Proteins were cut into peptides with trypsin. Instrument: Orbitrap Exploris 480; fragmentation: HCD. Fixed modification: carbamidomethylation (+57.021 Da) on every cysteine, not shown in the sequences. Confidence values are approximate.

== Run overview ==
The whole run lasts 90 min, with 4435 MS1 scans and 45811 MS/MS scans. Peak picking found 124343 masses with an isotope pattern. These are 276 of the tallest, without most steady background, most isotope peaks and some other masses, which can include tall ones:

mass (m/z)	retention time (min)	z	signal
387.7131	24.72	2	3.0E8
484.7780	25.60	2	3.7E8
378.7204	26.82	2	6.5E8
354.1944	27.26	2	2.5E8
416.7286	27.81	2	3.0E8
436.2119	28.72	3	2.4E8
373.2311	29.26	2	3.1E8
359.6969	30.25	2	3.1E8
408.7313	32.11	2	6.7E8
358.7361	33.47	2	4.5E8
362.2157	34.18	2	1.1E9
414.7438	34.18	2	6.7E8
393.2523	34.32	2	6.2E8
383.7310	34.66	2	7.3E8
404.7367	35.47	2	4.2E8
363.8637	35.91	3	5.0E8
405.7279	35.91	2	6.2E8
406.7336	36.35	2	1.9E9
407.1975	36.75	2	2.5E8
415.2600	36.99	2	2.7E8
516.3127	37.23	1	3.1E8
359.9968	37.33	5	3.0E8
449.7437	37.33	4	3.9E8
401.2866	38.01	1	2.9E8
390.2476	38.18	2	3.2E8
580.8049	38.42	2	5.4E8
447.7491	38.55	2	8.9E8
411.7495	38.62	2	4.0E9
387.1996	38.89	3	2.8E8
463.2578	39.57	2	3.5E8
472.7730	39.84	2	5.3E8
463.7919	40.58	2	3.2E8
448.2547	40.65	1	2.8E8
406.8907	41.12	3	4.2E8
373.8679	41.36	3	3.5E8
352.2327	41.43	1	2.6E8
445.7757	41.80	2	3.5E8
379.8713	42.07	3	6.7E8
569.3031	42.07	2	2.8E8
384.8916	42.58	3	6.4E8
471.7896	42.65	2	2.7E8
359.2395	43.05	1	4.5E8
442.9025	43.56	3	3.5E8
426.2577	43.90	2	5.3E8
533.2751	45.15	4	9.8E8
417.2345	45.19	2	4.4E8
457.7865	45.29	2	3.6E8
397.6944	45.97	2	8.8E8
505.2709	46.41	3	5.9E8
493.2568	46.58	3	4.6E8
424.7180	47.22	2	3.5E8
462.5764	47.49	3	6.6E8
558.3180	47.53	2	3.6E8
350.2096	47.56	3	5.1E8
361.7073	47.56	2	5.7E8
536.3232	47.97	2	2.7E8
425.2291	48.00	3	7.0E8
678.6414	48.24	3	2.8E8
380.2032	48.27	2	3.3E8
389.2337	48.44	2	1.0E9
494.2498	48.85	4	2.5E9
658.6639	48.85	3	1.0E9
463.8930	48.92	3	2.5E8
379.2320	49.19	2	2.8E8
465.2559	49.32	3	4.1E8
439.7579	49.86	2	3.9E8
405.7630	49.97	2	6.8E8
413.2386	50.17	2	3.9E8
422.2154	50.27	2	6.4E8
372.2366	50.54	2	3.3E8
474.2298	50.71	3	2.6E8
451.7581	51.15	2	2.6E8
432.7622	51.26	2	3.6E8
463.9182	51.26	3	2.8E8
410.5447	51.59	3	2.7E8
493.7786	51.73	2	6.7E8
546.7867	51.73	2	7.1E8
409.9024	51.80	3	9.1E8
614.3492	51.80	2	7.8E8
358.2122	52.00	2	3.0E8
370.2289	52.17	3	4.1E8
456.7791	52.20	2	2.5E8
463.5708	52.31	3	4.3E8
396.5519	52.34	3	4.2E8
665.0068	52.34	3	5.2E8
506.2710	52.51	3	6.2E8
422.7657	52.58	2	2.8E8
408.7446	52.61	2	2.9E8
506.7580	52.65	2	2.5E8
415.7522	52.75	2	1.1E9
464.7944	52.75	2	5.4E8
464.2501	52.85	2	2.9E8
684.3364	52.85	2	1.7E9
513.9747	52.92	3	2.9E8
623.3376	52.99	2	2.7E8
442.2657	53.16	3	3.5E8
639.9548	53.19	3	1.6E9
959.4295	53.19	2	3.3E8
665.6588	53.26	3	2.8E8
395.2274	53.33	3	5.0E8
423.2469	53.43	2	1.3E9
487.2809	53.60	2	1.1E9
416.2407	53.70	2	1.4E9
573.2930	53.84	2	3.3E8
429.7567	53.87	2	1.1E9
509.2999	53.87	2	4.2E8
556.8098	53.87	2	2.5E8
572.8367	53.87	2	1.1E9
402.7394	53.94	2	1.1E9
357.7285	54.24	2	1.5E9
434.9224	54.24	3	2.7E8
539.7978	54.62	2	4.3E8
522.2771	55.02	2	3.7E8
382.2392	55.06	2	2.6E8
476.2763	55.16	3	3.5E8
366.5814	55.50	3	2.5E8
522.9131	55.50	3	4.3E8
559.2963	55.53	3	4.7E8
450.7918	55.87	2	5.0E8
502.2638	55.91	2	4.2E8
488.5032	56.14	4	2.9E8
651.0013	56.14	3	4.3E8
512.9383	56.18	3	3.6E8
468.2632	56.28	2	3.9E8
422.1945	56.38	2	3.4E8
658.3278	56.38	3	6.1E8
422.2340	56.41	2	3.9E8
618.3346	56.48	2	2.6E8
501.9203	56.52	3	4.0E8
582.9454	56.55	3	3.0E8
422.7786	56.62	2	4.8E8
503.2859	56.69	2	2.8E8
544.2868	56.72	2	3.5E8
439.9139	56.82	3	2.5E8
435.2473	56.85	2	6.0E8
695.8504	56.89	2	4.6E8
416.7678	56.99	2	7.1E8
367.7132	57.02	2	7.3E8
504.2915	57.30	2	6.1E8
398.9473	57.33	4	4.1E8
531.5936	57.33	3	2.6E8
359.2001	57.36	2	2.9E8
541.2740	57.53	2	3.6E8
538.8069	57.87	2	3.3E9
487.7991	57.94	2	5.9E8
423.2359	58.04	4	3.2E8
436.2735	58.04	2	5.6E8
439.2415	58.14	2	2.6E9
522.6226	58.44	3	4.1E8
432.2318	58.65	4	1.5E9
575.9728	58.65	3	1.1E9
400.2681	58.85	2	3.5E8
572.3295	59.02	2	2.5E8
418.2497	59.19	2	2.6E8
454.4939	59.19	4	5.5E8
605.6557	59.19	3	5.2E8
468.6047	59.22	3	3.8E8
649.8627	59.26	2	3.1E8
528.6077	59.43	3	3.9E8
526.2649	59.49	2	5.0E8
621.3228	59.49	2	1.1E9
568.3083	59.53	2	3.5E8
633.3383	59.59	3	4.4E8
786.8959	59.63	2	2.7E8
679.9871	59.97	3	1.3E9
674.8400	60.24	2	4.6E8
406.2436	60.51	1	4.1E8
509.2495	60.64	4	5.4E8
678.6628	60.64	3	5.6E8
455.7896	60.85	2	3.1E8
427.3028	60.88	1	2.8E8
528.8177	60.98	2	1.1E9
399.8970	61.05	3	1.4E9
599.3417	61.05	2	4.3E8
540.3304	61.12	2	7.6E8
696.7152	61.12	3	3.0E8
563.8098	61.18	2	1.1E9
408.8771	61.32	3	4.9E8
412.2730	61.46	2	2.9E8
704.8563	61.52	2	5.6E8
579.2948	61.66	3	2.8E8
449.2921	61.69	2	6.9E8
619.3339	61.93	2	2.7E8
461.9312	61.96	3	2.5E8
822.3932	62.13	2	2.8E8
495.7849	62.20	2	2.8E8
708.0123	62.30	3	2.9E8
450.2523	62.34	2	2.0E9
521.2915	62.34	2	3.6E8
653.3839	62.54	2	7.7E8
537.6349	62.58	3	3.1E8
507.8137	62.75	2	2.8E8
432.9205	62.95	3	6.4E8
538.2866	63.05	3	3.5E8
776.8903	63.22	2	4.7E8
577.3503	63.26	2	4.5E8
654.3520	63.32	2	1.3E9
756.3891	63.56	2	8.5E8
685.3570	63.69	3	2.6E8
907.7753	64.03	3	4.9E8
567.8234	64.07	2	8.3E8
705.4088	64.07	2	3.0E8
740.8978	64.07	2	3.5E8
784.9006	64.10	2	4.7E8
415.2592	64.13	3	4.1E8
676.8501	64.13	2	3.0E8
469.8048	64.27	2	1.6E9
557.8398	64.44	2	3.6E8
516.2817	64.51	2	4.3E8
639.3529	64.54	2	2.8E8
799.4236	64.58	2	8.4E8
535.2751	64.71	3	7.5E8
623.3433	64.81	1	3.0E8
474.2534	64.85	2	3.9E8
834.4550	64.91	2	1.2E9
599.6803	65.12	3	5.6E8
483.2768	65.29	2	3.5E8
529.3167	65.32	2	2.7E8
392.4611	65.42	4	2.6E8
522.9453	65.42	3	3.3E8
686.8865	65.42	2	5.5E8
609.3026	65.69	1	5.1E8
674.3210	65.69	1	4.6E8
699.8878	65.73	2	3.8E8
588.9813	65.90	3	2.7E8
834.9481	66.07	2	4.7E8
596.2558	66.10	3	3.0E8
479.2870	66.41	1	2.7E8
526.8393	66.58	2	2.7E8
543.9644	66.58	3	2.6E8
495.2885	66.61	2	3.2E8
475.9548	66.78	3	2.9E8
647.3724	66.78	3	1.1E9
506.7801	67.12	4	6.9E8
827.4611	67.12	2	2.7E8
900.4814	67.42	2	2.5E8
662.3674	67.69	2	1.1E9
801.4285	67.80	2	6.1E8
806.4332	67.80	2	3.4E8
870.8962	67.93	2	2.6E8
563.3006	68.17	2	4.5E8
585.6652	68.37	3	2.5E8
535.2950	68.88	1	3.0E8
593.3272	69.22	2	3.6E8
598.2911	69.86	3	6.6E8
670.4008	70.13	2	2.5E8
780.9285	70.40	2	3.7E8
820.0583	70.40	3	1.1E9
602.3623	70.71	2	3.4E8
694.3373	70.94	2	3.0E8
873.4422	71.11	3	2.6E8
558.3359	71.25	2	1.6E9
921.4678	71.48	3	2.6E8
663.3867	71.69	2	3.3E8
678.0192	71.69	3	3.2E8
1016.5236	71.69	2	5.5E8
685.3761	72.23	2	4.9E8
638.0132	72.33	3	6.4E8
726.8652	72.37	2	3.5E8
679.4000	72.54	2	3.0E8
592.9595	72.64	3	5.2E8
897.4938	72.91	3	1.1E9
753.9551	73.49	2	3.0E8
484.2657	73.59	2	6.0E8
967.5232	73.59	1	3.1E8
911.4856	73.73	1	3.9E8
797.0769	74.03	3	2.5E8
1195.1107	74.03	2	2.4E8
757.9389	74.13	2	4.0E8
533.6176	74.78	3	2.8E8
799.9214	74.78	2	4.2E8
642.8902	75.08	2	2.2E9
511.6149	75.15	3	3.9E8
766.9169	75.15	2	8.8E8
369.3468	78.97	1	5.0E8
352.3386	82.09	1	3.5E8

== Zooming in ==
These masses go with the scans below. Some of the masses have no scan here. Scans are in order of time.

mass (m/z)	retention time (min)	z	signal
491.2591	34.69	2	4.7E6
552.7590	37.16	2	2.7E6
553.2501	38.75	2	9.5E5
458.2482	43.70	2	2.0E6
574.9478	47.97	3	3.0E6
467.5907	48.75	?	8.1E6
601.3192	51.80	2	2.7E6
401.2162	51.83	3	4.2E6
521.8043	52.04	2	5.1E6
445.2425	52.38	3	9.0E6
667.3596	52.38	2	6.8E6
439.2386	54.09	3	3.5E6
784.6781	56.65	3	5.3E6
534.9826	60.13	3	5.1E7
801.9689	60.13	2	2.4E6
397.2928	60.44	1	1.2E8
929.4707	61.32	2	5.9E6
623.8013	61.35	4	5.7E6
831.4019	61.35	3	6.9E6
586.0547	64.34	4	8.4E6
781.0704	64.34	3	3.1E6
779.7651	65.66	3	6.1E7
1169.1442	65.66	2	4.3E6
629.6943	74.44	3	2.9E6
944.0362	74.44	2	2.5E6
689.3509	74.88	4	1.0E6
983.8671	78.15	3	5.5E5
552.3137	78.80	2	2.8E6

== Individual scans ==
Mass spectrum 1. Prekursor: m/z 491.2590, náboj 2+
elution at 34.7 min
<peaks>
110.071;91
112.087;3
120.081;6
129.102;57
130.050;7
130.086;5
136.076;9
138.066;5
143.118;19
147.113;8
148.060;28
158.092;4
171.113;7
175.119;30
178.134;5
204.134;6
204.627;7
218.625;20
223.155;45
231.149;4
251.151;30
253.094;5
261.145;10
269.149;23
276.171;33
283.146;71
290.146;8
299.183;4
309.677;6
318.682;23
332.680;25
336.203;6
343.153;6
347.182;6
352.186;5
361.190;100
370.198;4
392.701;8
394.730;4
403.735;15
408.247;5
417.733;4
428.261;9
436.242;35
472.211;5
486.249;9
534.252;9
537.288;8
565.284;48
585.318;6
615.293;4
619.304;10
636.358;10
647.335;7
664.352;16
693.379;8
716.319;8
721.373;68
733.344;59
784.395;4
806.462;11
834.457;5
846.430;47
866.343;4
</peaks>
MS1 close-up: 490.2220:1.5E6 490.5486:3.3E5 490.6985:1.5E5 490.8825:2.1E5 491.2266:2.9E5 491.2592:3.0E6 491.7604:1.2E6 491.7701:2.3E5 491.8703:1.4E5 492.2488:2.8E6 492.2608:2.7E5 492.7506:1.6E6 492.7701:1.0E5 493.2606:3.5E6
Candidate peptides:
- RAAHEVGIE, high
Peak labels: 110.07 -> immonium H, 112.09 -> immonium R-17, 130.05 -> y1-18, 143.12 -> internal GI-28, 148.06 -> y1, 171.11 -> internal GI, 218.63 -> b4^2+, 261.15 -> y2, 283.15 -> b5^2+, 299.18 -> b3, 332.68 -> b6^2+, 352.19 -> b7-18^2+, 361.19 -> b7^2+, 408.25 -> a4, 417.73 -> b8^2+, 436.24 -> b4, 537.29 -> a5, 565.28 -> b5, 636.36 -> a6, 664.35 -> b6, 693.38 -> a7, 721.37 -> b7, 806.46 -> a8, 834.46 -> b8

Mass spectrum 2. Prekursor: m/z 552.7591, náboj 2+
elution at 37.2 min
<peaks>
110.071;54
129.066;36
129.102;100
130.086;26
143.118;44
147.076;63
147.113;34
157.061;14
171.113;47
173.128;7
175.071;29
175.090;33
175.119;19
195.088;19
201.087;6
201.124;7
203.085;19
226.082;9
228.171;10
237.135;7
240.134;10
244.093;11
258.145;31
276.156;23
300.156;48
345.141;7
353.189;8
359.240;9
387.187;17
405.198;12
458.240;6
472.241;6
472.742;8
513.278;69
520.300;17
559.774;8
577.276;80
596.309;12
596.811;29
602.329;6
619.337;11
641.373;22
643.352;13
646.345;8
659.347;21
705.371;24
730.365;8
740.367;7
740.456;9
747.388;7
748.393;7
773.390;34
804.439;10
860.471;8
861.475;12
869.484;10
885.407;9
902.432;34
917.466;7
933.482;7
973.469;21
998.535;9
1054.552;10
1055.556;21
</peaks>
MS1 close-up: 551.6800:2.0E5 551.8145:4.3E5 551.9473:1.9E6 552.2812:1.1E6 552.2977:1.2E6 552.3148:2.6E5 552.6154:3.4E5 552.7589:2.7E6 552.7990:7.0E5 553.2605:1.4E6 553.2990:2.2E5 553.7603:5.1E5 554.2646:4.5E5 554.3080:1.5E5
Candidate peptides:
- MAENGNEALR, high
Peak labels: 175.09 -> a2, 175.12 -> y1, 203.09 -> b2, 359.24 -> y3, 602.33 -> y5, 659.35 -> y6, 773.39 -> y7, 885.41 -> y8-17, 902.43 -> y8, 973.47 -> y9

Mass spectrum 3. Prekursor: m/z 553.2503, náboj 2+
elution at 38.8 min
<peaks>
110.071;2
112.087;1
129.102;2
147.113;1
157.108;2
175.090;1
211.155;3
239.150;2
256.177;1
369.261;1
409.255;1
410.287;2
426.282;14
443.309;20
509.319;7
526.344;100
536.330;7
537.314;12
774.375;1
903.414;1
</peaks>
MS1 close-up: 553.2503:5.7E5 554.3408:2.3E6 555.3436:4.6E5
Candidate peptides:
- MAEN[+0.9840]GNEALR, low
- MAENGN[+0.9840]EALR, very low
These differ only in where the modification sits.
Peak labels for the first candidate: 112.09 -> immonium R-17, 157.11 -> y1-18, 175.09 -> a2, 774.38 -> y7, 903.41 -> y8

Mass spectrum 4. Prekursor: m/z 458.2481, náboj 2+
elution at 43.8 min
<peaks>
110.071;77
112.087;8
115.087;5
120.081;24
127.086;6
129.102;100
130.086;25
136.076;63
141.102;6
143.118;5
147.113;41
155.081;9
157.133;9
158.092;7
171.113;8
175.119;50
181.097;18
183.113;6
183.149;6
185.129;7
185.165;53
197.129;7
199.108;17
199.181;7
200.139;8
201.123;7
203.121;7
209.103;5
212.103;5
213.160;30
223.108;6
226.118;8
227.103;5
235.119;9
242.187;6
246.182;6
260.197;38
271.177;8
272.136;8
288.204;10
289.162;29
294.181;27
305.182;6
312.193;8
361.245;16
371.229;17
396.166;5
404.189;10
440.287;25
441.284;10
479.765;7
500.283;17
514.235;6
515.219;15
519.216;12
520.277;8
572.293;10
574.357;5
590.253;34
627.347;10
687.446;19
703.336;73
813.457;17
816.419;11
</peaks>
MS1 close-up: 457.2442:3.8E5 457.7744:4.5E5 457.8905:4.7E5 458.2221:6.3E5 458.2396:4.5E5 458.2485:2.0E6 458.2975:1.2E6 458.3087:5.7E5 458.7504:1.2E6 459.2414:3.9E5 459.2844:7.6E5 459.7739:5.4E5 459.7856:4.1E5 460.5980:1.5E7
Candidate peptides:
- VLLADDNR, high
Peak labels: 112.09 -> immonium R-17, 158.09 -> y1-17, 175.12 -> y1, 185.17 -> a2, 213.16 -> b2, 272.14 -> y2-17, 289.16 -> y2, 404.19 -> y3, 519.22 -> y4, 590.25 -> y5, 703.34 -> y6, 816.42 -> y7

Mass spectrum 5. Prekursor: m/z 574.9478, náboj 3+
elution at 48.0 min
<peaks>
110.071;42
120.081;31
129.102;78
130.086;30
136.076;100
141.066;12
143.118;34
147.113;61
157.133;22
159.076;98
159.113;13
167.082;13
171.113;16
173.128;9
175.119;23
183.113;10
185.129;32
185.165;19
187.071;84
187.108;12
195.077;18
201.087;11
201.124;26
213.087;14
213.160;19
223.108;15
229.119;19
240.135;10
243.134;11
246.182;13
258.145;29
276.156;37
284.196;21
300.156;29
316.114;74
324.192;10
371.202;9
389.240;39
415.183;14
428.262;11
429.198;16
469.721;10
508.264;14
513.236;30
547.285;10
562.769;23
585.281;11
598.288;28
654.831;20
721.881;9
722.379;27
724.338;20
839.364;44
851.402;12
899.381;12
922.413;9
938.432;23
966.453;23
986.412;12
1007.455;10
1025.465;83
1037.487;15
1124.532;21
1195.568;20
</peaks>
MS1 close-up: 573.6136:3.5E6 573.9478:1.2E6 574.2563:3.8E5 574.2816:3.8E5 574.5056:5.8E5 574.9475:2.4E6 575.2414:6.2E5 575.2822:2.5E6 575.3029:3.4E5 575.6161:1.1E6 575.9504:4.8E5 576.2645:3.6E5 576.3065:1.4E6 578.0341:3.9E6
Candidate peptides:
- DAEVLAVSVDSEHSHK, high
Peak labels: 110.07 -> immonium H, 129.10 -> y1-18, 130.09 -> y1-17, 143.12 -> internal AV-28, 147.11 -> y1, 157.13 -> internal LA-28, 159.08 -> a2, 159.11 -> internal VS-28, 171.11 -> internal AV, 185.13 -> internal LA, 185.17 -> internal VL-28, 187.07 -> b2, 187.11 -> internal VS, 201.09 -> internal AE, 201.12 -> internal EV-28, 213.16 -> internal VL, 229.12 -> internal EV, 240.14 -> internal AVS-18, 258.15 -> internal AVS, 284.20 -> internal VLA, 300.16 -> internal AEV, 316.11 -> b3, 371.20 -> y3, 415.18 -> b4, 469.72 -> y8^2+, 508.26 -> y4, 513.24 -> y9^2+, 562.77 -> y10^2+, 598.29 -> y11^2+, 654.83 -> y12^2+, 724.34 -> y6, 839.36 -> y7, 938.43 -> y8, 1007.46 -> y9-18, 1025.47 -> y9, 1124.53 -> y10, 1195.57 -> y11

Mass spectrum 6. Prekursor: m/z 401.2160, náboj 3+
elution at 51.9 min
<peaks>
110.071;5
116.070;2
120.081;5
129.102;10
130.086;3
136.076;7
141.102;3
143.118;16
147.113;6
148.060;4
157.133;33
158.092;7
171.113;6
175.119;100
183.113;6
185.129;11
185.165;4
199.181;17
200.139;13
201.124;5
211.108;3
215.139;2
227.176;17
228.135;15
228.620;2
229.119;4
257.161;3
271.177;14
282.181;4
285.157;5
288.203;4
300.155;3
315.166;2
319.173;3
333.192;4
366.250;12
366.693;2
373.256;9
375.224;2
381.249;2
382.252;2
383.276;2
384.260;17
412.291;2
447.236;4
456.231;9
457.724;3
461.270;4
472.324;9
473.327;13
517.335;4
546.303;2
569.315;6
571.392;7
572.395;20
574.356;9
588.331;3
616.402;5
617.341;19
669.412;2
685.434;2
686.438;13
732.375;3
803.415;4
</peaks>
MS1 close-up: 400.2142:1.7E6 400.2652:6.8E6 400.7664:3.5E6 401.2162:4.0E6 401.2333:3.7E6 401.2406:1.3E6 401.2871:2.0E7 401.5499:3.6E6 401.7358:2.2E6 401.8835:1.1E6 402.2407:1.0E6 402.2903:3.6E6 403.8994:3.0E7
Candidate peptides:
- GLVEAYIHSGR, high
Peak labels: 110.07 -> immonium H, 136.08 -> immonium Y, 143.12 -> a2, 158.09 -> y1-17, 171.11 -> b2, 175.12 -> y1, 228.62 -> y4^2+, 300.16 -> internal VEA, 319.17 -> y3, 366.69 -> y6^2+, 456.23 -> y4, 457.72 -> y8-18^2+, 569.32 -> y5, 732.38 -> y6, 803.42 -> y7

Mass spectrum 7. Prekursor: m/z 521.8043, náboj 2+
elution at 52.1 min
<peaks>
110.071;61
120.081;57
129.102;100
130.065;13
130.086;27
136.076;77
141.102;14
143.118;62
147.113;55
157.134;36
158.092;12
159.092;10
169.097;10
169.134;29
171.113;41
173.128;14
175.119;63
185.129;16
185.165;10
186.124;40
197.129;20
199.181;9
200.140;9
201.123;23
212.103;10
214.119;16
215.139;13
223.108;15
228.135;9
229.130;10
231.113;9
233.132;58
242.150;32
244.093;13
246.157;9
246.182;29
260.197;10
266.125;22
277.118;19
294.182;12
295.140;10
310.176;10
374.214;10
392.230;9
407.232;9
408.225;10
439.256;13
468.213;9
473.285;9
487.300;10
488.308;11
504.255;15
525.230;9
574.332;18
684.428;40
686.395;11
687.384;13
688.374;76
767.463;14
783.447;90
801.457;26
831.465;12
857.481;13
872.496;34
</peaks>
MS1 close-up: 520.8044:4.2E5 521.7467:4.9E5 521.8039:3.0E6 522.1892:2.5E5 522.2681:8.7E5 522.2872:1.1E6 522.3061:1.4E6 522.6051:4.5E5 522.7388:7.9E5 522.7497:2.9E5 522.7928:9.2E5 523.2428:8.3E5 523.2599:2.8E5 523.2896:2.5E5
Candidate peptides:
- GIAINSLQAR, high
Peak labels: 143.12 -> a2, 158.09 -> y1-17, 171.11 -> b2, 175.12 -> y1, 229.13 -> y2-17, 242.15 -> b3, 246.16 -> y2, 374.21 -> y3, 392.23 -> y7-18^2+, 487.30 -> y4, 574.33 -> y5, 688.37 -> y6, 783.45 -> y7-18, 801.46 -> y7, 872.50 -> y8

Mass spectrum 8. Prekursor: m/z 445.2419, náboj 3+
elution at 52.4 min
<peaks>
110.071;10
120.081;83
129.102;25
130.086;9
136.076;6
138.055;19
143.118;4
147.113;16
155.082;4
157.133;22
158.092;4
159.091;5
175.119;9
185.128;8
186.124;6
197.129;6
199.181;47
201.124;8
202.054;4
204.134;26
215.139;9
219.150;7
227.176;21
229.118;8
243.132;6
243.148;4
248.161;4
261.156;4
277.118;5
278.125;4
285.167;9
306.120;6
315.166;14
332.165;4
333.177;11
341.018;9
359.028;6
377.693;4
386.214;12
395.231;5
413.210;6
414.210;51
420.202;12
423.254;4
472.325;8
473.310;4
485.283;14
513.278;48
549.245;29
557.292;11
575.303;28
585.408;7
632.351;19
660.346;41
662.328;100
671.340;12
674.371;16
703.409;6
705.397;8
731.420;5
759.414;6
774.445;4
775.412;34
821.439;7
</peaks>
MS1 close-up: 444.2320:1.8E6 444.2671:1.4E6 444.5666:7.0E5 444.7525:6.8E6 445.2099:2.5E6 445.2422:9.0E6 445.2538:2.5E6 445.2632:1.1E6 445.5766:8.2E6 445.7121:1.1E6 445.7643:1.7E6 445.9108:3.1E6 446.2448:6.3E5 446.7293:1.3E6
Candidate peptides:
- RQEVFVELEGK, high
Peak labels: 120.08 -> immonium F, 129.10 -> y1-18, 130.09 -> y1-17, 147.11 -> y1, 186.12 -> y2-18, 201.12 -> internal EV-28, 204.13 -> y2, 215.14 -> internal EL-28, 229.12 -> internal EV, 243.13 -> internal EL, 285.17 -> b2, 315.17 -> y3-18, 333.18 -> y3, 386.21 -> a3, 414.21 -> b3, 485.28 -> a4, 513.28 -> b4, 557.29 -> y5-18, 575.30 -> y5, 632.35 -> a5, 660.35 -> b5, 674.37 -> y6, 731.42 -> a6, 759.41 -> b6, 821.44 -> y7

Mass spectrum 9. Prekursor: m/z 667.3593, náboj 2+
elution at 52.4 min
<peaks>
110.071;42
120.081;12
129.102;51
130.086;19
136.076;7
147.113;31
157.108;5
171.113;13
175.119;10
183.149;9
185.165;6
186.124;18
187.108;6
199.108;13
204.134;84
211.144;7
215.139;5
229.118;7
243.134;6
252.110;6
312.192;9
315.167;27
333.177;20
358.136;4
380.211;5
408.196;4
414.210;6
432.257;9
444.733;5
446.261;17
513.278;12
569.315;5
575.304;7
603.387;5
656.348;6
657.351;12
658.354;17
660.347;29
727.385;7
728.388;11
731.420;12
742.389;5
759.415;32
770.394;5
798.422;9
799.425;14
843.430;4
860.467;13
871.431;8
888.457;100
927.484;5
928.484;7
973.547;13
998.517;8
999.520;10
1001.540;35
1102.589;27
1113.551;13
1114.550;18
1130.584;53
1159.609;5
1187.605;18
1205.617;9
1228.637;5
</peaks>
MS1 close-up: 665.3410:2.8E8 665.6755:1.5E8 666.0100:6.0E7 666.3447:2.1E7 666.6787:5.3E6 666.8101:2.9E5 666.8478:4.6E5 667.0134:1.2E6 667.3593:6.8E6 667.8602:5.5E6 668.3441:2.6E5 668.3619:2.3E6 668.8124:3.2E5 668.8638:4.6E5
The same neutral mass as scan 8, in a different charge state and at about the same time. The peaks in common include scan 8's b3, b4, b5, b6, y1, y2, y3 and y5.
Candidate peptides:
- RQEVFVELEGK, high
Peak labels: 120.08 -> immonium F, 129.10 -> y1-18, 130.09 -> y1-17, 147.11 -> y1, 186.12 -> y2-18, 187.11 -> y2-17, 204.13 -> y2, 215.14 -> internal EL-28, 229.12 -> internal EV, 243.13 -> internal EL, 315.17 -> y3-18, 333.18 -> y3, 380.21 -> b6^2+, 414.21 -> b3, 444.73 -> b7^2+, 446.26 -> y4, 513.28 -> b4, 575.30 -> y5, 657.35 -> y6-17, 658.35 -> p-18^2+, 660.35 -> b5, 731.42 -> a6, 742.39 -> b6-17, 759.42 -> b6, 860.47 -> a7, 871.43 -> b7-17, 888.46 -> b7, 973.55 -> a8, 1001.54 -> b8, 1102.59 -> a9, 1113.55 -> b9-17, 1114.55 -> b9-17 isotope, 1130.58 -> b9, 1159.61 -> y10-18, 1187.61 -> b10

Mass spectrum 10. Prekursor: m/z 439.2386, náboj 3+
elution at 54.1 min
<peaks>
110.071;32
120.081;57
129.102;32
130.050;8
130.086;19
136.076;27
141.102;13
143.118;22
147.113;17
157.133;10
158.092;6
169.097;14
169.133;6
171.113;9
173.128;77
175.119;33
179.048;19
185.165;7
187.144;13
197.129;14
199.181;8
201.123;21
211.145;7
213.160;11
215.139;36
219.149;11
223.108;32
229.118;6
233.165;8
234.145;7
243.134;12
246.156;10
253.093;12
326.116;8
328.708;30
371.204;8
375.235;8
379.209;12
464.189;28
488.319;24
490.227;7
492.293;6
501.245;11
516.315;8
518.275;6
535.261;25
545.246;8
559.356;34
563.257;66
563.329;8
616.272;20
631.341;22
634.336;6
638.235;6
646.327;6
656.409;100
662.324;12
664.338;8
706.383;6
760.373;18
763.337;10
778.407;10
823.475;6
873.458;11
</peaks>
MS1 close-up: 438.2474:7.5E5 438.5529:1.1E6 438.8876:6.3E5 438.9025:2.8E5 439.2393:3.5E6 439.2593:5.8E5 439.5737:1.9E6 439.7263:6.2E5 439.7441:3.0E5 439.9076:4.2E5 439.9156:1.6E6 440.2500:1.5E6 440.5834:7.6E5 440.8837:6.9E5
Candidate peptides:
- TVELLNQFHSK, high
Peak labels: 110.07 -> immonium H, 120.08 -> immonium F, 129.10 -> y1-18, 130.09 -> y1-17, 147.11 -> y1, 173.13 -> a2, 201.12 -> b2, 234.15 -> y2, 371.20 -> y3, 501.25 -> y4-17, 518.28 -> y4, 646.33 -> y5, 760.37 -> y6, 873.46 -> y7

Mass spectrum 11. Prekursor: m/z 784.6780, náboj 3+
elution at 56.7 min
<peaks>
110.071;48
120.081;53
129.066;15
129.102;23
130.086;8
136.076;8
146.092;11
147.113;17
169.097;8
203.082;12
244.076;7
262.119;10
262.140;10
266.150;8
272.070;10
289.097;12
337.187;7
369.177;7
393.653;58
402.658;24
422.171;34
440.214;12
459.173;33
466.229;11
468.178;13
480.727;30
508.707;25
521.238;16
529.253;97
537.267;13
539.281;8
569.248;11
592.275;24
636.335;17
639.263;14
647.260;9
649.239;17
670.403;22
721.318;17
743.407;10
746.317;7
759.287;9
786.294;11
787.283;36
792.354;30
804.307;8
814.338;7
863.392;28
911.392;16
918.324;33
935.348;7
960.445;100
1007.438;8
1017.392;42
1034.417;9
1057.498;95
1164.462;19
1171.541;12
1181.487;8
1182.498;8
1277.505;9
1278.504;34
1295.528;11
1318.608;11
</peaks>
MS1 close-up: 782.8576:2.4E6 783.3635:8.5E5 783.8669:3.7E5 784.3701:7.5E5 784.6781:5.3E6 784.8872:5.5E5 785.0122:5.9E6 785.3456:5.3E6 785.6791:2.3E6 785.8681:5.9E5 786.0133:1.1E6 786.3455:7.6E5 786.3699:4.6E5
Candidate peptides:
- QCGGTYHMVFNPPAAEAVCDK, high
Peak labels: 110.07 -> immonium H, 120.08 -> immonium F, 129.10 -> y1-18, 130.09 -> y1-17, 136.08 -> immonium Y, 147.11 -> y1, 169.10 -> internal PA, 262.12 -> internal FN, 262.14 -> y2, 266.15 -> internal PPA, 272.07 -> b2-17, 289.10 -> b2, 337.19 -> internal PPAA, 369.18 -> internal PAAE, 393.65 -> b7-18^2+, 402.66 -> b7^2+, 422.17 -> y3, 440.21 -> internal PAAEA, 459.17 -> b8-18^2+, 466.23 -> internal PPAAE, 468.18 -> b8^2+, 480.73 -> y9^2+, 508.71 -> b9-18^2+, 521.24 -> y4, 529.25 -> y10^2+, 537.27 -> internal PPAAEA, 539.28 -> internal PAAEAV, 592.28 -> y5, 639.26 -> b11-18^2+, 649.24 -> b6-18, 721.32 -> y6, 786.29 -> b7-18, 787.28 -> b7-17, 792.35 -> y7, 804.31 -> b7, 863.39 -> y8, 918.32 -> b8-17, 935.35 -> b8, 960.45 -> y9, 1017.39 -> b9-17, 1034.42 -> b9, 1057.50 -> y10, 1164.46 -> b10-17, 1171.54 -> y11, 1181.49 -> b10, 1182.50 -> b10 isotope, 1278.50 -> b11-17, 1295.53 -> b11, 1318.61 -> y12

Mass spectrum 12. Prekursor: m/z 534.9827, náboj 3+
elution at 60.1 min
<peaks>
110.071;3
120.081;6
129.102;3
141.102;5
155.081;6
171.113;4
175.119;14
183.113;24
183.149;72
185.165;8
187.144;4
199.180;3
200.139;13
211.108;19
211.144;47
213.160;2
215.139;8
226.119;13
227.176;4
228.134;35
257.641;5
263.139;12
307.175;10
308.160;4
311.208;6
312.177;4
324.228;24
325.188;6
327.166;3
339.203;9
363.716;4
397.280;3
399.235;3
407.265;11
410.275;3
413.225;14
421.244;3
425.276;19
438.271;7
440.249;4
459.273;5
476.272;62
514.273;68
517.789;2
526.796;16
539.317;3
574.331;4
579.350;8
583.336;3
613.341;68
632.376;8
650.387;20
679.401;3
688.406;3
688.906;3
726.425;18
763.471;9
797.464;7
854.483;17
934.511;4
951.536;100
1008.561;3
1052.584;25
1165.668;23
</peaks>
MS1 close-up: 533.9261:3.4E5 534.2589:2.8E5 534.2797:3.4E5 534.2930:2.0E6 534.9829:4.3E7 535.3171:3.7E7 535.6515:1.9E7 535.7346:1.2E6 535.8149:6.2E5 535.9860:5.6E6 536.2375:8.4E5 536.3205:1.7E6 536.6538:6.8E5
Candidate peptides:
- INPILTPGAIVTTHR, high
Peak labels: 110.07 -> immonium H, 155.08 -> internal PG, 175.12 -> y1, 183.15 -> internal PI-28, 185.17 -> internal IV-28, 187.14 -> internal LT-28, 199.18 -> internal IL-28, 200.14 -> a2, 211.11 -> b2-17, 211.14 -> internal PI, 213.16 -> internal IV, 215.14 -> internal LT, 226.12 -> internal PGA, 227.18 -> internal IL, 228.13 -> b2, 257.64 -> y4^2+, 307.18 -> y5^2+, 308.16 -> b3-17, 312.18 -> y2, 324.23 -> internal PIL, 325.19 -> b3, 327.17 -> internal TPGA, 339.20 -> internal PGAI, 363.72 -> y6^2+, 399.24 -> y7^2+, 410.28 -> a4, 413.23 -> y3, 421.24 -> b4-17, 425.28 -> internal PILT, 438.27 -> b4, 459.27 -> y13^3+, 476.27 -> y9^2+, 514.27 -> y4, 517.79 -> y10-18^2+, 526.80 -> y10^2+, 539.32 -> internal PGAIVT, 574.33 -> y11-18^2+, 579.35 -> internal PILTPG, 583.34 -> y11^2+, 613.34 -> y5, 679.40 -> y13-18^2+, 688.41 -> y13^2+, 688.91 -> y13^2+ isotope, 726.43 -> y6, 797.46 -> y7, 854.48 -> y8, 934.51 -> y9-17, 951.54 -> y9, 1052.58 -> y10, 1165.67 -> y11

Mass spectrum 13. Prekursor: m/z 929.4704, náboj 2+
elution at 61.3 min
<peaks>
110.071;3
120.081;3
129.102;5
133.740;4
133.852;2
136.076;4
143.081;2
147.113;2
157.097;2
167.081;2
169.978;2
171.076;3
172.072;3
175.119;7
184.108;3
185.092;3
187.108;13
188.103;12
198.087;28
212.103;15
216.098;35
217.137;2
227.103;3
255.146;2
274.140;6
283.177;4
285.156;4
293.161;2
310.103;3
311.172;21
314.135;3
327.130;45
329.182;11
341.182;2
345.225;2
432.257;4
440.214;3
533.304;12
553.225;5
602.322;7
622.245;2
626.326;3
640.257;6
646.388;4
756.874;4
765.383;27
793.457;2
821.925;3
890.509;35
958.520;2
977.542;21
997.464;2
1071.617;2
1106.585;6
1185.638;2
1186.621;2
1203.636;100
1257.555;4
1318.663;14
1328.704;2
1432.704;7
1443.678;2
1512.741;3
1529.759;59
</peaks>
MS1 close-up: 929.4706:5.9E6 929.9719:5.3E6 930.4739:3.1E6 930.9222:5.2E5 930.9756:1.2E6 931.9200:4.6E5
Candidate peptides:
- NTIPNDPESPFITSGIR, high
Peak labels: 120.08 -> immonium F, 157.10 -> internal SP-28, 167.08 -> internal SP-18, 175.12 -> y1, 184.11 -> internal PN-28, 185.09 -> internal SP, 188.10 -> a2, 198.09 -> b2-18, 212.10 -> internal PN, 216.10 -> b2, 227.10 -> internal PE, 311.17 -> b3-18, 314.14 -> internal PES, 327.13 -> internal PND, 329.18 -> b3, 345.23 -> y3, 432.26 -> y4, 440.21 -> internal IPND, 533.30 -> y5, 553.23 -> internal PNDPE, 602.32 -> y11^2+, 640.26 -> internal PNDPES, 646.39 -> y6, 756.87 -> y14-17^2+, 765.38 -> y14^2+, 793.46 -> y7, 821.93 -> y15^2+, 890.51 -> y8, 977.54 -> y9, 1106.59 -> y10, 1186.62 -> y11-17, 1203.64 -> y11, 1318.66 -> y12, 1432.70 -> y13, 1512.74 -> y14-17, 1529.76 -> y14

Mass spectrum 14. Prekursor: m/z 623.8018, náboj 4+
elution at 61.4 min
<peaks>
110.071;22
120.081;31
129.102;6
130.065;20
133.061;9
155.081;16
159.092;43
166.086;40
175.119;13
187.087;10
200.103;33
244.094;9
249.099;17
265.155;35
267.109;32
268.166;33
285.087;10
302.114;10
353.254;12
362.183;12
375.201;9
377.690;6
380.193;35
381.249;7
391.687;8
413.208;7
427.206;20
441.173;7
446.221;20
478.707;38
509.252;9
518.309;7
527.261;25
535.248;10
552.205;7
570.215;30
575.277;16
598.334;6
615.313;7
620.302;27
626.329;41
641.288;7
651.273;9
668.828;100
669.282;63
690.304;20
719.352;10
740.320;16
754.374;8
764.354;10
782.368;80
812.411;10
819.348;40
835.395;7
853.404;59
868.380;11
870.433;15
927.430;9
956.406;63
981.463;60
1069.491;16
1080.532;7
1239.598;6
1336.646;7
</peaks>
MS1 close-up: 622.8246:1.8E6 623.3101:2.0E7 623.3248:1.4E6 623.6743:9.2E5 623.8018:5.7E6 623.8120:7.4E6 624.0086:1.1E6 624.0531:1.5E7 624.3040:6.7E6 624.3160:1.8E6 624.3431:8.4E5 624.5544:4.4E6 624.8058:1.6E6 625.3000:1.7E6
Candidate peptides:
- EHIFVWDQTPGLIHEDEAAER, high
Peak labels: 110.07 -> immonium H, 120.08 -> immonium F, 155.08 -> internal PG, 159.09 -> immonium W, 175.12 -> y1, 244.09 -> internal DQ, 249.10 -> b2-18, 267.11 -> b2, 268.17 -> internal PGL, 302.11 -> internal WD, 362.18 -> b3-18, 375.20 -> y3, 380.19 -> b3, 381.25 -> internal PGLI, 446.22 -> y12^3+, 478.71 -> y8^2+, 509.25 -> b4-18, 518.31 -> internal PGLIH, 527.26 -> b4, 535.25 -> y9^2+, 575.28 -> y5, 598.33 -> a5, 620.30 -> y11^2+, 626.33 -> b5, 668.83 -> y12^2+, 690.30 -> y6, 719.35 -> y13^2+, 812.41 -> b6, 819.35 -> y7, 927.43 -> b7, 956.41 -> y8, 1069.49 -> y9, 1239.60 -> y11, 1336.65 -> y12

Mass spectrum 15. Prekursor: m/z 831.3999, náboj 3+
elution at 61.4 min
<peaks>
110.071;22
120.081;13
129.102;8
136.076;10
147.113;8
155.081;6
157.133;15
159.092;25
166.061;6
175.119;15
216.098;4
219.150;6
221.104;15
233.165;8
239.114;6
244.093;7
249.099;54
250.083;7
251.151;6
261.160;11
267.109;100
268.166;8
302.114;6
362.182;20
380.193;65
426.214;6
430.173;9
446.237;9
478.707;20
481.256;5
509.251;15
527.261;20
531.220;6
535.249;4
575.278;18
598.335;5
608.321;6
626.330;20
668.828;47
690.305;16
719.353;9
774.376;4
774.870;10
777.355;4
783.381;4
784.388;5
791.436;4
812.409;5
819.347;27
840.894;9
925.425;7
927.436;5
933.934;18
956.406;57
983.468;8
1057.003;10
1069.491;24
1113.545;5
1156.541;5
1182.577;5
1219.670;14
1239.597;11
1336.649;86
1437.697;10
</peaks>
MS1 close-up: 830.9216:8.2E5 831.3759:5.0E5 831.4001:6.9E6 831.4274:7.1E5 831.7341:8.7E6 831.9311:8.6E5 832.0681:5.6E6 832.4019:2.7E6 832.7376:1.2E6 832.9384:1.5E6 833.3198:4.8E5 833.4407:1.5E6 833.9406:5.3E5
The same neutral mass as scan 14, in a different charge state and at about the same time. Shared peaks include scan 14's y8, y8^2+, y9, y9^2+, y11, y12, y12^2+ and y13^2+.
Candidate peptides:
- EHIFVWDQTPGLIHEDEAAER, high
Peak labels: 110.07 -> immonium H, 120.08 -> immonium F, 155.08 -> internal PG, 159.09 -> immonium W, 175.12 -> y1, 216.10 -> internal DQ-28, 233.17 -> internal IF-28, 239.11 -> a2, 244.09 -> internal DQ, 249.10 -> b2-18, 251.15 -> internal HI, 261.16 -> internal IF, 267.11 -> b2, 268.17 -> internal PGL, 302.11 -> internal WD, 362.18 -> b3-18, 380.19 -> b3, 430.17 -> internal WDQ, 446.24 -> y4, 478.71 -> y8^2+, 509.25 -> b4-18, 527.26 -> b4, 531.22 -> internal WDQT, 535.25 -> y9^2+, 575.28 -> y5, 598.34 -> a5, 608.32 -> b5-18, 626.33 -> b5, 668.83 -> y12^2+, 690.31 -> y6, 719.35 -> y13^2+, 774.38 -> y14-18^2+, 774.87 -> y14-17^2+, 783.38 -> y14^2+, 812.41 -> b6, 819.35 -> y7, 840.89 -> y15^2+, 925.43 -> y16-17^2+, 927.44 -> b7, 933.93 -> y16^2+, 956.41 -> y8, 983.47 -> y17^2+, 1057.00 -> y18^2+, 1069.49 -> y9, 1113.55 -> y19^2+, 1156.54 -> b9, 1182.58 -> y10, 1239.60 -> y11, 1336.65 -> y12, 1437.70 -> y13

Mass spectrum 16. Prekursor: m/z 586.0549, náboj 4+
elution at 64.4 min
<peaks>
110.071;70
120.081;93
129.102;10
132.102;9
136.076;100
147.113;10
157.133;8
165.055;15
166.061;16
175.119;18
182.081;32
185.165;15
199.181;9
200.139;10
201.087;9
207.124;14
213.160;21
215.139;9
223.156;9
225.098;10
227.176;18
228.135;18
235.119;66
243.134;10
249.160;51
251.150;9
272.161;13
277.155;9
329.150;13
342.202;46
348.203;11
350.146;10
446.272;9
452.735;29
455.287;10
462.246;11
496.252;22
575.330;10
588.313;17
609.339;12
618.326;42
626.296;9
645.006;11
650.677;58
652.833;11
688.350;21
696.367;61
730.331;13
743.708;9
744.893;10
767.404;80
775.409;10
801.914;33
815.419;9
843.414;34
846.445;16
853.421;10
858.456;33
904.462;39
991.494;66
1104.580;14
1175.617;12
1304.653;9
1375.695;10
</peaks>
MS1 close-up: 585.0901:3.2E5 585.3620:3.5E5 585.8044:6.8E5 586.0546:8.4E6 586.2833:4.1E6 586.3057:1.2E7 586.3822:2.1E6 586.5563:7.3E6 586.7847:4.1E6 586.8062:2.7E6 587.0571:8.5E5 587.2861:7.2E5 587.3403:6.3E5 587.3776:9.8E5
Candidate peptides:
- IYDPHINIAEAISHASYTVAR, high
Peak labels: 110.07 -> immonium H, 136.08 -> immonium Y, 175.12 -> y1, 200.14 -> internal IN-28, 201.09 -> internal AE, 207.12 -> internal PH-28, 223.16 -> internal HI-28, 225.10 -> internal SH, 228.14 -> internal IN, 235.12 -> internal PH, 249.16 -> a2, 251.15 -> internal HI, 272.16 -> internal AIS, 277.16 -> b2, 348.20 -> internal PHI, 350.15 -> internal DPH, 446.27 -> y4, 452.74 -> y8^2+, 462.25 -> internal PHIN, 496.25 -> y9^2+, 575.33 -> internal PHINI, 588.31 -> y11^2+, 609.34 -> y5, 618.33 -> y17^3+, 626.30 -> b5, 650.68 -> y18^3+, 652.83 -> y12^2+, 688.35 -> y13^2+, 696.37 -> y6, 744.89 -> y14^2+, 767.40 -> y7, 801.91 -> y15^2+, 853.42 -> b7, 858.46 -> y16^2+, 904.46 -> y8, 991.49 -> y9, 1104.58 -> y10, 1175.62 -> y11, 1304.65 -> y12, 1375.70 -> y13

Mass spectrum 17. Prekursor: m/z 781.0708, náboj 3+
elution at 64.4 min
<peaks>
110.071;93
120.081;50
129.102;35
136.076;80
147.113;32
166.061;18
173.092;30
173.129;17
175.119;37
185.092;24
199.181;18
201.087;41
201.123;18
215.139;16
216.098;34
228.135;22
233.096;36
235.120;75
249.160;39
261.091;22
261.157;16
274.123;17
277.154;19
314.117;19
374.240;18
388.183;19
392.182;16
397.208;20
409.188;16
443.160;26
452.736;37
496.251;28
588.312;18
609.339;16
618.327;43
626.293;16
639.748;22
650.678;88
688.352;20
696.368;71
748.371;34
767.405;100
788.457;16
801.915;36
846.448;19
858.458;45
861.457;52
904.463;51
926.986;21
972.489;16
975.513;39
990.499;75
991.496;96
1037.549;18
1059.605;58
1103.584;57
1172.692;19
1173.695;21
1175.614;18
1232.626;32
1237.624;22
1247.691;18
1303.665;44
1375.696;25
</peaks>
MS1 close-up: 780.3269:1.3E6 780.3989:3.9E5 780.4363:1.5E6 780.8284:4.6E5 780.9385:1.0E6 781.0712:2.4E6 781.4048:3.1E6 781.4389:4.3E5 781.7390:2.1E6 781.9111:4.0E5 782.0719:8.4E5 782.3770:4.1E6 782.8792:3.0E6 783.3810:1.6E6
The same neutral mass as scan 16, at another charge and at about the same time. Shared peaks include scan 16's y9^2+, y11, y11^2+, y13, y13^2+, y15^2+, y16^2+ and y18^3+.
Candidate peptides:
- IYDPHINIAEAISHASYTVAR, high
Peak labels: 110.07 -> immonium H, 136.08 -> immonium Y, 173.09 -> internal AE-28, 173.13 -> internal IS-28, 175.12 -> y1, 201.09 -> internal AE, 201.12 -> internal IS, 228.14 -> internal IN, 235.12 -> internal PH, 249.16 -> a2, 277.15 -> b2, 392.18 -> b3, 452.74 -> y8^2+, 496.25 -> y9^2+, 588.31 -> y11^2+, 609.34 -> y5, 626.29 -> b5, 650.68 -> y18^3+, 688.35 -> y13^2+, 696.37 -> y6, 767.41 -> y7, 801.92 -> y15^2+, 858.46 -> y16^2+, 904.46 -> y8, 926.99 -> y17^2+, 975.51 -> y18^2+, 991.50 -> y9, 1037.55 -> b9, 1175.61 -> y11, 1237.62 -> b11, 1375.70 -> y13

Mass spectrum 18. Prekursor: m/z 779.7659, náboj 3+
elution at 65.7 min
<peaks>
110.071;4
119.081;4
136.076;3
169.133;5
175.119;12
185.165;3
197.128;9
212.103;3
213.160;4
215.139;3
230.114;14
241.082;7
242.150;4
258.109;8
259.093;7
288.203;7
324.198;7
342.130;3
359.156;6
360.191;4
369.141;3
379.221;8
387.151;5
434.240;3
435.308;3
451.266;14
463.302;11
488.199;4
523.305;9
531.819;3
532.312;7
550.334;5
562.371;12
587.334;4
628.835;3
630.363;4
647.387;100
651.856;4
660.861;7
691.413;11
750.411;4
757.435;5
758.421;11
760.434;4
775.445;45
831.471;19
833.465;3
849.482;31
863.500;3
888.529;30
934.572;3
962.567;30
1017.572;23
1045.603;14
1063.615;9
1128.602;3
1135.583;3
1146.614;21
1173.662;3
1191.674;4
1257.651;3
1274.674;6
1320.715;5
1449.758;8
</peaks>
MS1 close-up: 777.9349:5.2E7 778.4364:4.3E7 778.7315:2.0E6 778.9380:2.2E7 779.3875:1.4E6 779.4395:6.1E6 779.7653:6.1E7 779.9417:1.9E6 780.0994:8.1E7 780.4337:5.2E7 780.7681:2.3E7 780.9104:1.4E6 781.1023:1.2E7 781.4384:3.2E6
Candidate peptides:
- VLLHVESALTQEEIQPVYLR, high
Peak labels: 110.07 -> immonium H, 136.08 -> immonium Y, 169.13 -> internal PV-28, 175.12 -> y1, 185.17 -> a2, 197.13 -> internal PV, 212.10 -> internal TQ-18, 213.16 -> b2, 215.14 -> internal LT, 230.11 -> internal TQ, 241.08 -> internal EE-18, 242.15 -> internal IQ, 258.11 -> internal QE, 259.09 -> internal EE, 288.20 -> y2, 324.20 -> y5^2+, 359.16 -> internal TQE, 360.19 -> internal PVY, 369.14 -> internal QEE-18, 387.15 -> internal QEE, 434.24 -> y3-17, 435.31 -> a4, 451.27 -> y3, 463.30 -> b4, 488.20 -> internal TQEE, 523.31 -> b10-18^2+, 532.31 -> b10^2+, 550.33 -> y4, 562.37 -> b5, 587.33 -> b11-18^2+, 628.84 -> y10-18^2+, 630.36 -> y5-17, 647.39 -> y5, 651.86 -> b12-18^2+, 660.86 -> b12^2+, 691.41 -> b6, 758.42 -> y6-17, 760.43 -> b7-18, 775.45 -> y6, 831.47 -> b8-18, 849.48 -> b8, 888.53 -> y7, 934.57 -> a9, 962.57 -> b9, 1017.57 -> y8, 1045.60 -> b10-18, 1063.62 -> b10, 1128.60 -> y9-18, 1146.61 -> y9, 1173.66 -> b11-18, 1191.67 -> b11, 1257.65 -> y10-17, 1274.67 -> y10, 1320.72 -> b12, 1449.76 -> b13

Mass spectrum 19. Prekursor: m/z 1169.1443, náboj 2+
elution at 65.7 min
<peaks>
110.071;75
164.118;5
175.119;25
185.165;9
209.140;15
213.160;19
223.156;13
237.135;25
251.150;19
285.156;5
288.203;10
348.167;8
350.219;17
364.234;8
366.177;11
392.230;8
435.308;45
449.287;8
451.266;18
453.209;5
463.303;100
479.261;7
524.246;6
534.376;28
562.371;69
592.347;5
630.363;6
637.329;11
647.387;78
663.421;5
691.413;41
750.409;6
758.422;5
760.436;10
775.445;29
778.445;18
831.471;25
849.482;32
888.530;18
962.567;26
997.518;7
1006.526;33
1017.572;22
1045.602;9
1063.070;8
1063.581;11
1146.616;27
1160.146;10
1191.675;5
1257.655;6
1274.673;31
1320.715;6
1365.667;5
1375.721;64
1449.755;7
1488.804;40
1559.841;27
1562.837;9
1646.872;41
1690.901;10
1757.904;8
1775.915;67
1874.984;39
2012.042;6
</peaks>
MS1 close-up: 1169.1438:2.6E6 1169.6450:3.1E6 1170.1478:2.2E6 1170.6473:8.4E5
Same neutral mass as scan 18, at another charge and at about the same time. Recurring here: that scan's y2, y3, y5, y6, y7, y8, y9 and y10.
Candidate peptides:
- VLLHVESALTQEEIQPVYLR, high
Peak labels: 110.07 -> immonium H, 175.12 -> y1, 185.17 -> a2, 209.14 -> internal HV-28, 213.16 -> b2, 223.16 -> internal LH-28, 237.14 -> internal HV, 251.15 -> internal LH, 288.20 -> y2, 348.17 -> internal HVE-18, 350.22 -> internal LHV, 364.23 -> internal LLH, 366.18 -> internal HVE, 435.31 -> a4, 451.27 -> y3, 453.21 -> internal HVES, 463.30 -> b4, 479.26 -> internal LHVE, 534.38 -> a5, 562.37 -> b5, 630.36 -> y5-17, 647.39 -> y5, 663.42 -> a6, 691.41 -> b6, 758.42 -> y6-17, 760.44 -> b7-18, 775.45 -> y6, 778.45 -> b7, 831.47 -> b8-18, 849.48 -> b8, 888.53 -> y7, 962.57 -> b9, 997.52 -> y17-18^2+, 1006.53 -> y17^2+, 1017.57 -> y8, 1045.60 -> b10-18, 1063.07 -> y18^2+, 1063.58 -> y18^2+ isotope, 1146.62 -> y9, 1160.15 -> p-18^2+, 1191.68 -> b11, 1257.66 -> y10-17, 1274.67 -> y10, 1320.72 -> b12, 1375.72 -> y11, 1449.76 -> b13, 1488.80 -> y12, 1559.84 -> y13, 1562.84 -> b14, 1646.87 -> y14, 1690.90 -> b15, 1757.90 -> y15-18, 1775.92 -> y15, 1874.98 -> y16, 2012.04 -> y17

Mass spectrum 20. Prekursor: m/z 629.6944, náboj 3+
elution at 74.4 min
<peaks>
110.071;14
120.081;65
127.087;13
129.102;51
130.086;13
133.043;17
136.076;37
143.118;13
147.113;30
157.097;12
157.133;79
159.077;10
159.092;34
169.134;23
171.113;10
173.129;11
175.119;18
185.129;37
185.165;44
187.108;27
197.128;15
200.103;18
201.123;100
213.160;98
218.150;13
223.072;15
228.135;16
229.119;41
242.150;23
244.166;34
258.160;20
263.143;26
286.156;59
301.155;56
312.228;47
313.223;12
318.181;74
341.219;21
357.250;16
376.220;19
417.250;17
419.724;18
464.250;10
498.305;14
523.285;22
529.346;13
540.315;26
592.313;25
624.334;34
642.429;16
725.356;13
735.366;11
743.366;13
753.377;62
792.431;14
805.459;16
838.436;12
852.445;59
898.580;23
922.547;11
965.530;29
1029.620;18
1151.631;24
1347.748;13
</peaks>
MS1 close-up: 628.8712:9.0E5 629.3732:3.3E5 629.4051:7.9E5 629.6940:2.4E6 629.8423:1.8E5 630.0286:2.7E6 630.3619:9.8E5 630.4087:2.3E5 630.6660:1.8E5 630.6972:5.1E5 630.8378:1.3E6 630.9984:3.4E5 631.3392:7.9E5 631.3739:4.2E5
Candidate peptides:
- AIGVAQPVSVLVETFGTAK, high
Peak labels: 120.08 -> immonium F, 129.10 -> y1-18, 130.09 -> y1-17, 147.11 -> y1, 157.13 -> a2, 185.13 -> b2, 201.12 -> y2-17, 218.15 -> y2, 228.14 -> internal GVA, 242.15 -> b3, 312.23 -> internal VLV, 313.22 -> a4, 341.22 -> b4, 376.22 -> y4, 523.29 -> y5, 540.32 -> b6, 624.33 -> y6, 735.37 -> y7-18, 753.38 -> y7, 805.46 -> b9-18, 852.45 -> y8, 965.53 -> y9, 1151.63 -> y11, 1347.75 -> y13

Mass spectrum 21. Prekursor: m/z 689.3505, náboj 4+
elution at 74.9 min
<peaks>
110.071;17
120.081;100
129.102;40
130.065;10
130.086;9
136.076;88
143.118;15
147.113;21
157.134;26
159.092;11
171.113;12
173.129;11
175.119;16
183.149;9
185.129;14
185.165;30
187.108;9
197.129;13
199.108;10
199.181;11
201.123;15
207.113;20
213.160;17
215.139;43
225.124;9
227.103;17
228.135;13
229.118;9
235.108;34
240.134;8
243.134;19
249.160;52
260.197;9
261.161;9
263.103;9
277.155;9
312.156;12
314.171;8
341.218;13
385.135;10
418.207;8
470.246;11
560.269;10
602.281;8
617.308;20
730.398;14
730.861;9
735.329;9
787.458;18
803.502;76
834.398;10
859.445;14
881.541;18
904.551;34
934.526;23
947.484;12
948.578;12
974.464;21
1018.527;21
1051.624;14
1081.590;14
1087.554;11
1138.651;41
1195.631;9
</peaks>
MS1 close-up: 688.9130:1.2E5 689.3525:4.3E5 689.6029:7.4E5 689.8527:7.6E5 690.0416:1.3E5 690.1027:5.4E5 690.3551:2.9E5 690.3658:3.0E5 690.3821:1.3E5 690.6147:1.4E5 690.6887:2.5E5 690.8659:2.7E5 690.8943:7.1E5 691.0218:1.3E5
Candidate peptides:
- YIPEELHEVLAPEFLDELFTHGR, fairly high
Peak labels: 110.07 -> immonium H, 120.08 -> immonium F, 136.08 -> immonium Y, 175.12 -> y1, 249.16 -> a2, 277.16 -> b2, 470.25 -> y4, 602.28 -> internal PEFLD, 617.31 -> y5, 730.40 -> y6, 730.86 -> y12^2+, 735.33 -> internal PEELHE, 859.45 -> y7, 974.46 -> y8, 1087.55 -> y9

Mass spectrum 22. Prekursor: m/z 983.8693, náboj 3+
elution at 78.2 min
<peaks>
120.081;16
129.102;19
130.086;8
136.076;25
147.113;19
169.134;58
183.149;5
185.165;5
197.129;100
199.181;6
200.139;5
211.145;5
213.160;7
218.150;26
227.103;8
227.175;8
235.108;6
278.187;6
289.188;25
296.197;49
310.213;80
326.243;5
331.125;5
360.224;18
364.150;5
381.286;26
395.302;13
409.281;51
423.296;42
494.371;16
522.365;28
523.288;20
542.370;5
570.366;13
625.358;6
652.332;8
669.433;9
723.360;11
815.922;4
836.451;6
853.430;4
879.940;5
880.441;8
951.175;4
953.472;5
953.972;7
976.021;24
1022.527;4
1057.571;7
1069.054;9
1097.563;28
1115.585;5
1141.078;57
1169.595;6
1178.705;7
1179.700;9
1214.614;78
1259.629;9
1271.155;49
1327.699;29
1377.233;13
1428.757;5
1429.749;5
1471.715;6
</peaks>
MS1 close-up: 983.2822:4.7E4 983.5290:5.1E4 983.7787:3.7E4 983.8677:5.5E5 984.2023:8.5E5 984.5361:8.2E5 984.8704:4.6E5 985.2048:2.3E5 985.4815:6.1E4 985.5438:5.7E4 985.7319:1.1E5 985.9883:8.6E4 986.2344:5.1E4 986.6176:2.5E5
Candidate peptides:
- VPVLLFSGGEPLIRPDFFELAEYAAAK, fairly high
Peak labels: 120.08 -> immonium F, 129.10 -> y1-18, 130.09 -> y1-17, 136.08 -> immonium Y, 147.11 -> y1, 169.13 -> a2, 183.15 -> internal PL-28, 185.17 -> internal VL-28, 197.13 -> b2, 199.18 -> internal LL-28, 200.14 -> y2-18, 211.15 -> internal PL, 213.16 -> internal VL, 218.15 -> y2, 227.10 -> internal EP, 227.18 -> internal LL, 235.11 -> internal FS, 278.19 -> b3-18, 289.19 -> y3, 296.20 -> b3, 310.21 -> internal PVL, 326.24 -> internal VLL, 331.13 -> internal SGGE, 360.22 -> y4, 364.15 -> internal AEY, 381.29 -> a4, 409.28 -> b4, 423.30 -> internal PVLL, 494.37 -> a5, 522.37 -> b5, 523.29 -> y5, 570.37 -> internal PVLLF, 652.33 -> y6, 669.43 -> b6, 723.36 -> y7, 836.45 -> y8, 976.02 -> y17^2+, 1057.57 -> b19^2+, 1069.05 -> y19^2+, 1097.56 -> y20^2+, 1141.08 -> y21^2+, 1214.61 -> y22^2+, 1259.63 -> y11, 1271.16 -> y23^2+, 1327.70 -> y24^2+, 1377.23 -> y25^2+, 1471.72 -> y13

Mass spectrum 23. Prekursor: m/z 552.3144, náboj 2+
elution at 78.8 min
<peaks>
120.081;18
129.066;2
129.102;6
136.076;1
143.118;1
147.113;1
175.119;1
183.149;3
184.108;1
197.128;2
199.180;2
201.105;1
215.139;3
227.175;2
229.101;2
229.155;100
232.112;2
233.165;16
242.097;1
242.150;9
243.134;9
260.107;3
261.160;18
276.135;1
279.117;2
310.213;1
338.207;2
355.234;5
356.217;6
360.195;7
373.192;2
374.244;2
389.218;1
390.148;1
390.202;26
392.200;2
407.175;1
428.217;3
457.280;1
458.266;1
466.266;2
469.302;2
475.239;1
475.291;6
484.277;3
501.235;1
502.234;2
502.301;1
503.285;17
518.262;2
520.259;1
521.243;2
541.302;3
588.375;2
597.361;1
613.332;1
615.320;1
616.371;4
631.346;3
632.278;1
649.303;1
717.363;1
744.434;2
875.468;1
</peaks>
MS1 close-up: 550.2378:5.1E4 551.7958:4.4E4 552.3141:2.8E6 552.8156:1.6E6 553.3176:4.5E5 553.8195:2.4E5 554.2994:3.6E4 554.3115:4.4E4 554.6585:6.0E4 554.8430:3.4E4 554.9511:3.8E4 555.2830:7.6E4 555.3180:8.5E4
Candidate peptides:
- FLEIIQMPL, fairly high
Peak labels: 120.08 -> immonium F, 199.18 -> internal II-28, 201.11 -> internal MP-28, 215.14 -> internal LE-28, 227.18 -> internal II, 229.10 -> internal MP, 229.16 -> y2, 232.11 -> internal QM-28, 233.17 -> a2, 242.15 -> internal IQ, 243.13 -> internal LE, 260.11 -> internal QM, 261.16 -> b2, 338.21 -> internal LEI-18, 355.23 -> internal IIQ, 356.22 -> internal LEI, 360.20 -> y3, 373.19 -> internal IQM, 390.20 -> b3, 469.30 -> internal LEII, 475.29 -> a4, 484.28 -> internal EIIQ, 503.29 -> b4, 588.38 -> a5, 616.37 -> b5, 744.43 -> b6, 875.47 -> b7

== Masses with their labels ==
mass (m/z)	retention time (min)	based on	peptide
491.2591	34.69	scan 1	RAAHEVGIE
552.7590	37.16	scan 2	MAENGNEALR
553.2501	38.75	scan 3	MAEN[+0.9840]GNEALR (only a guess)
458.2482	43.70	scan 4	VLLADDNR
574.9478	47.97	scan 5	DAEVLAVSVDSEHSHK
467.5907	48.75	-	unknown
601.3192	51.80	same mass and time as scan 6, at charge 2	GLVEAYIHSGR
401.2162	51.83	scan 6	GLVEAYIHSGR
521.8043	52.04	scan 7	GIAINSLQAR
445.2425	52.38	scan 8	RQEVFVELEGK
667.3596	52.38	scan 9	RQEVFVELEGK
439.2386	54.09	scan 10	TVELLNQFHSK
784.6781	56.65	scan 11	QCGGTYHMVFNPPAAEAVCDK
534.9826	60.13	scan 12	INPILTPGAIVTTHR
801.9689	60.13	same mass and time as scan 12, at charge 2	INPILTPGAIVTTHR
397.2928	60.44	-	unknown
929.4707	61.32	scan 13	NTIPNDPESPFITSGIR
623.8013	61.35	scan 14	EHIFVWDQTPGLIHEDEAAER
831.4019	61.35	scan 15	EHIFVWDQTPGLIHEDEAAER
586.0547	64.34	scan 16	IYDPHINIAEAISHASYTVAR
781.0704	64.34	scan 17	IYDPHINIAEAISHASYTVAR
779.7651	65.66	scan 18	VLLHVESALTQEEIQPVYLR
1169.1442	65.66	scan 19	VLLHVESALTQEEIQPVYLR
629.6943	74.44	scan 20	AIGVAQPVSVLVETFGTAK
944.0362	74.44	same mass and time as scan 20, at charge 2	AIGVAQPVSVLVETFGTAK
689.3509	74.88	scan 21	YIPEELHEVLAPEFLDELFTHGR
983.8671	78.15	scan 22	VPVLLFSGGEPLIRPDFFELAEYAAAK
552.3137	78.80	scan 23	FLEIIQMPL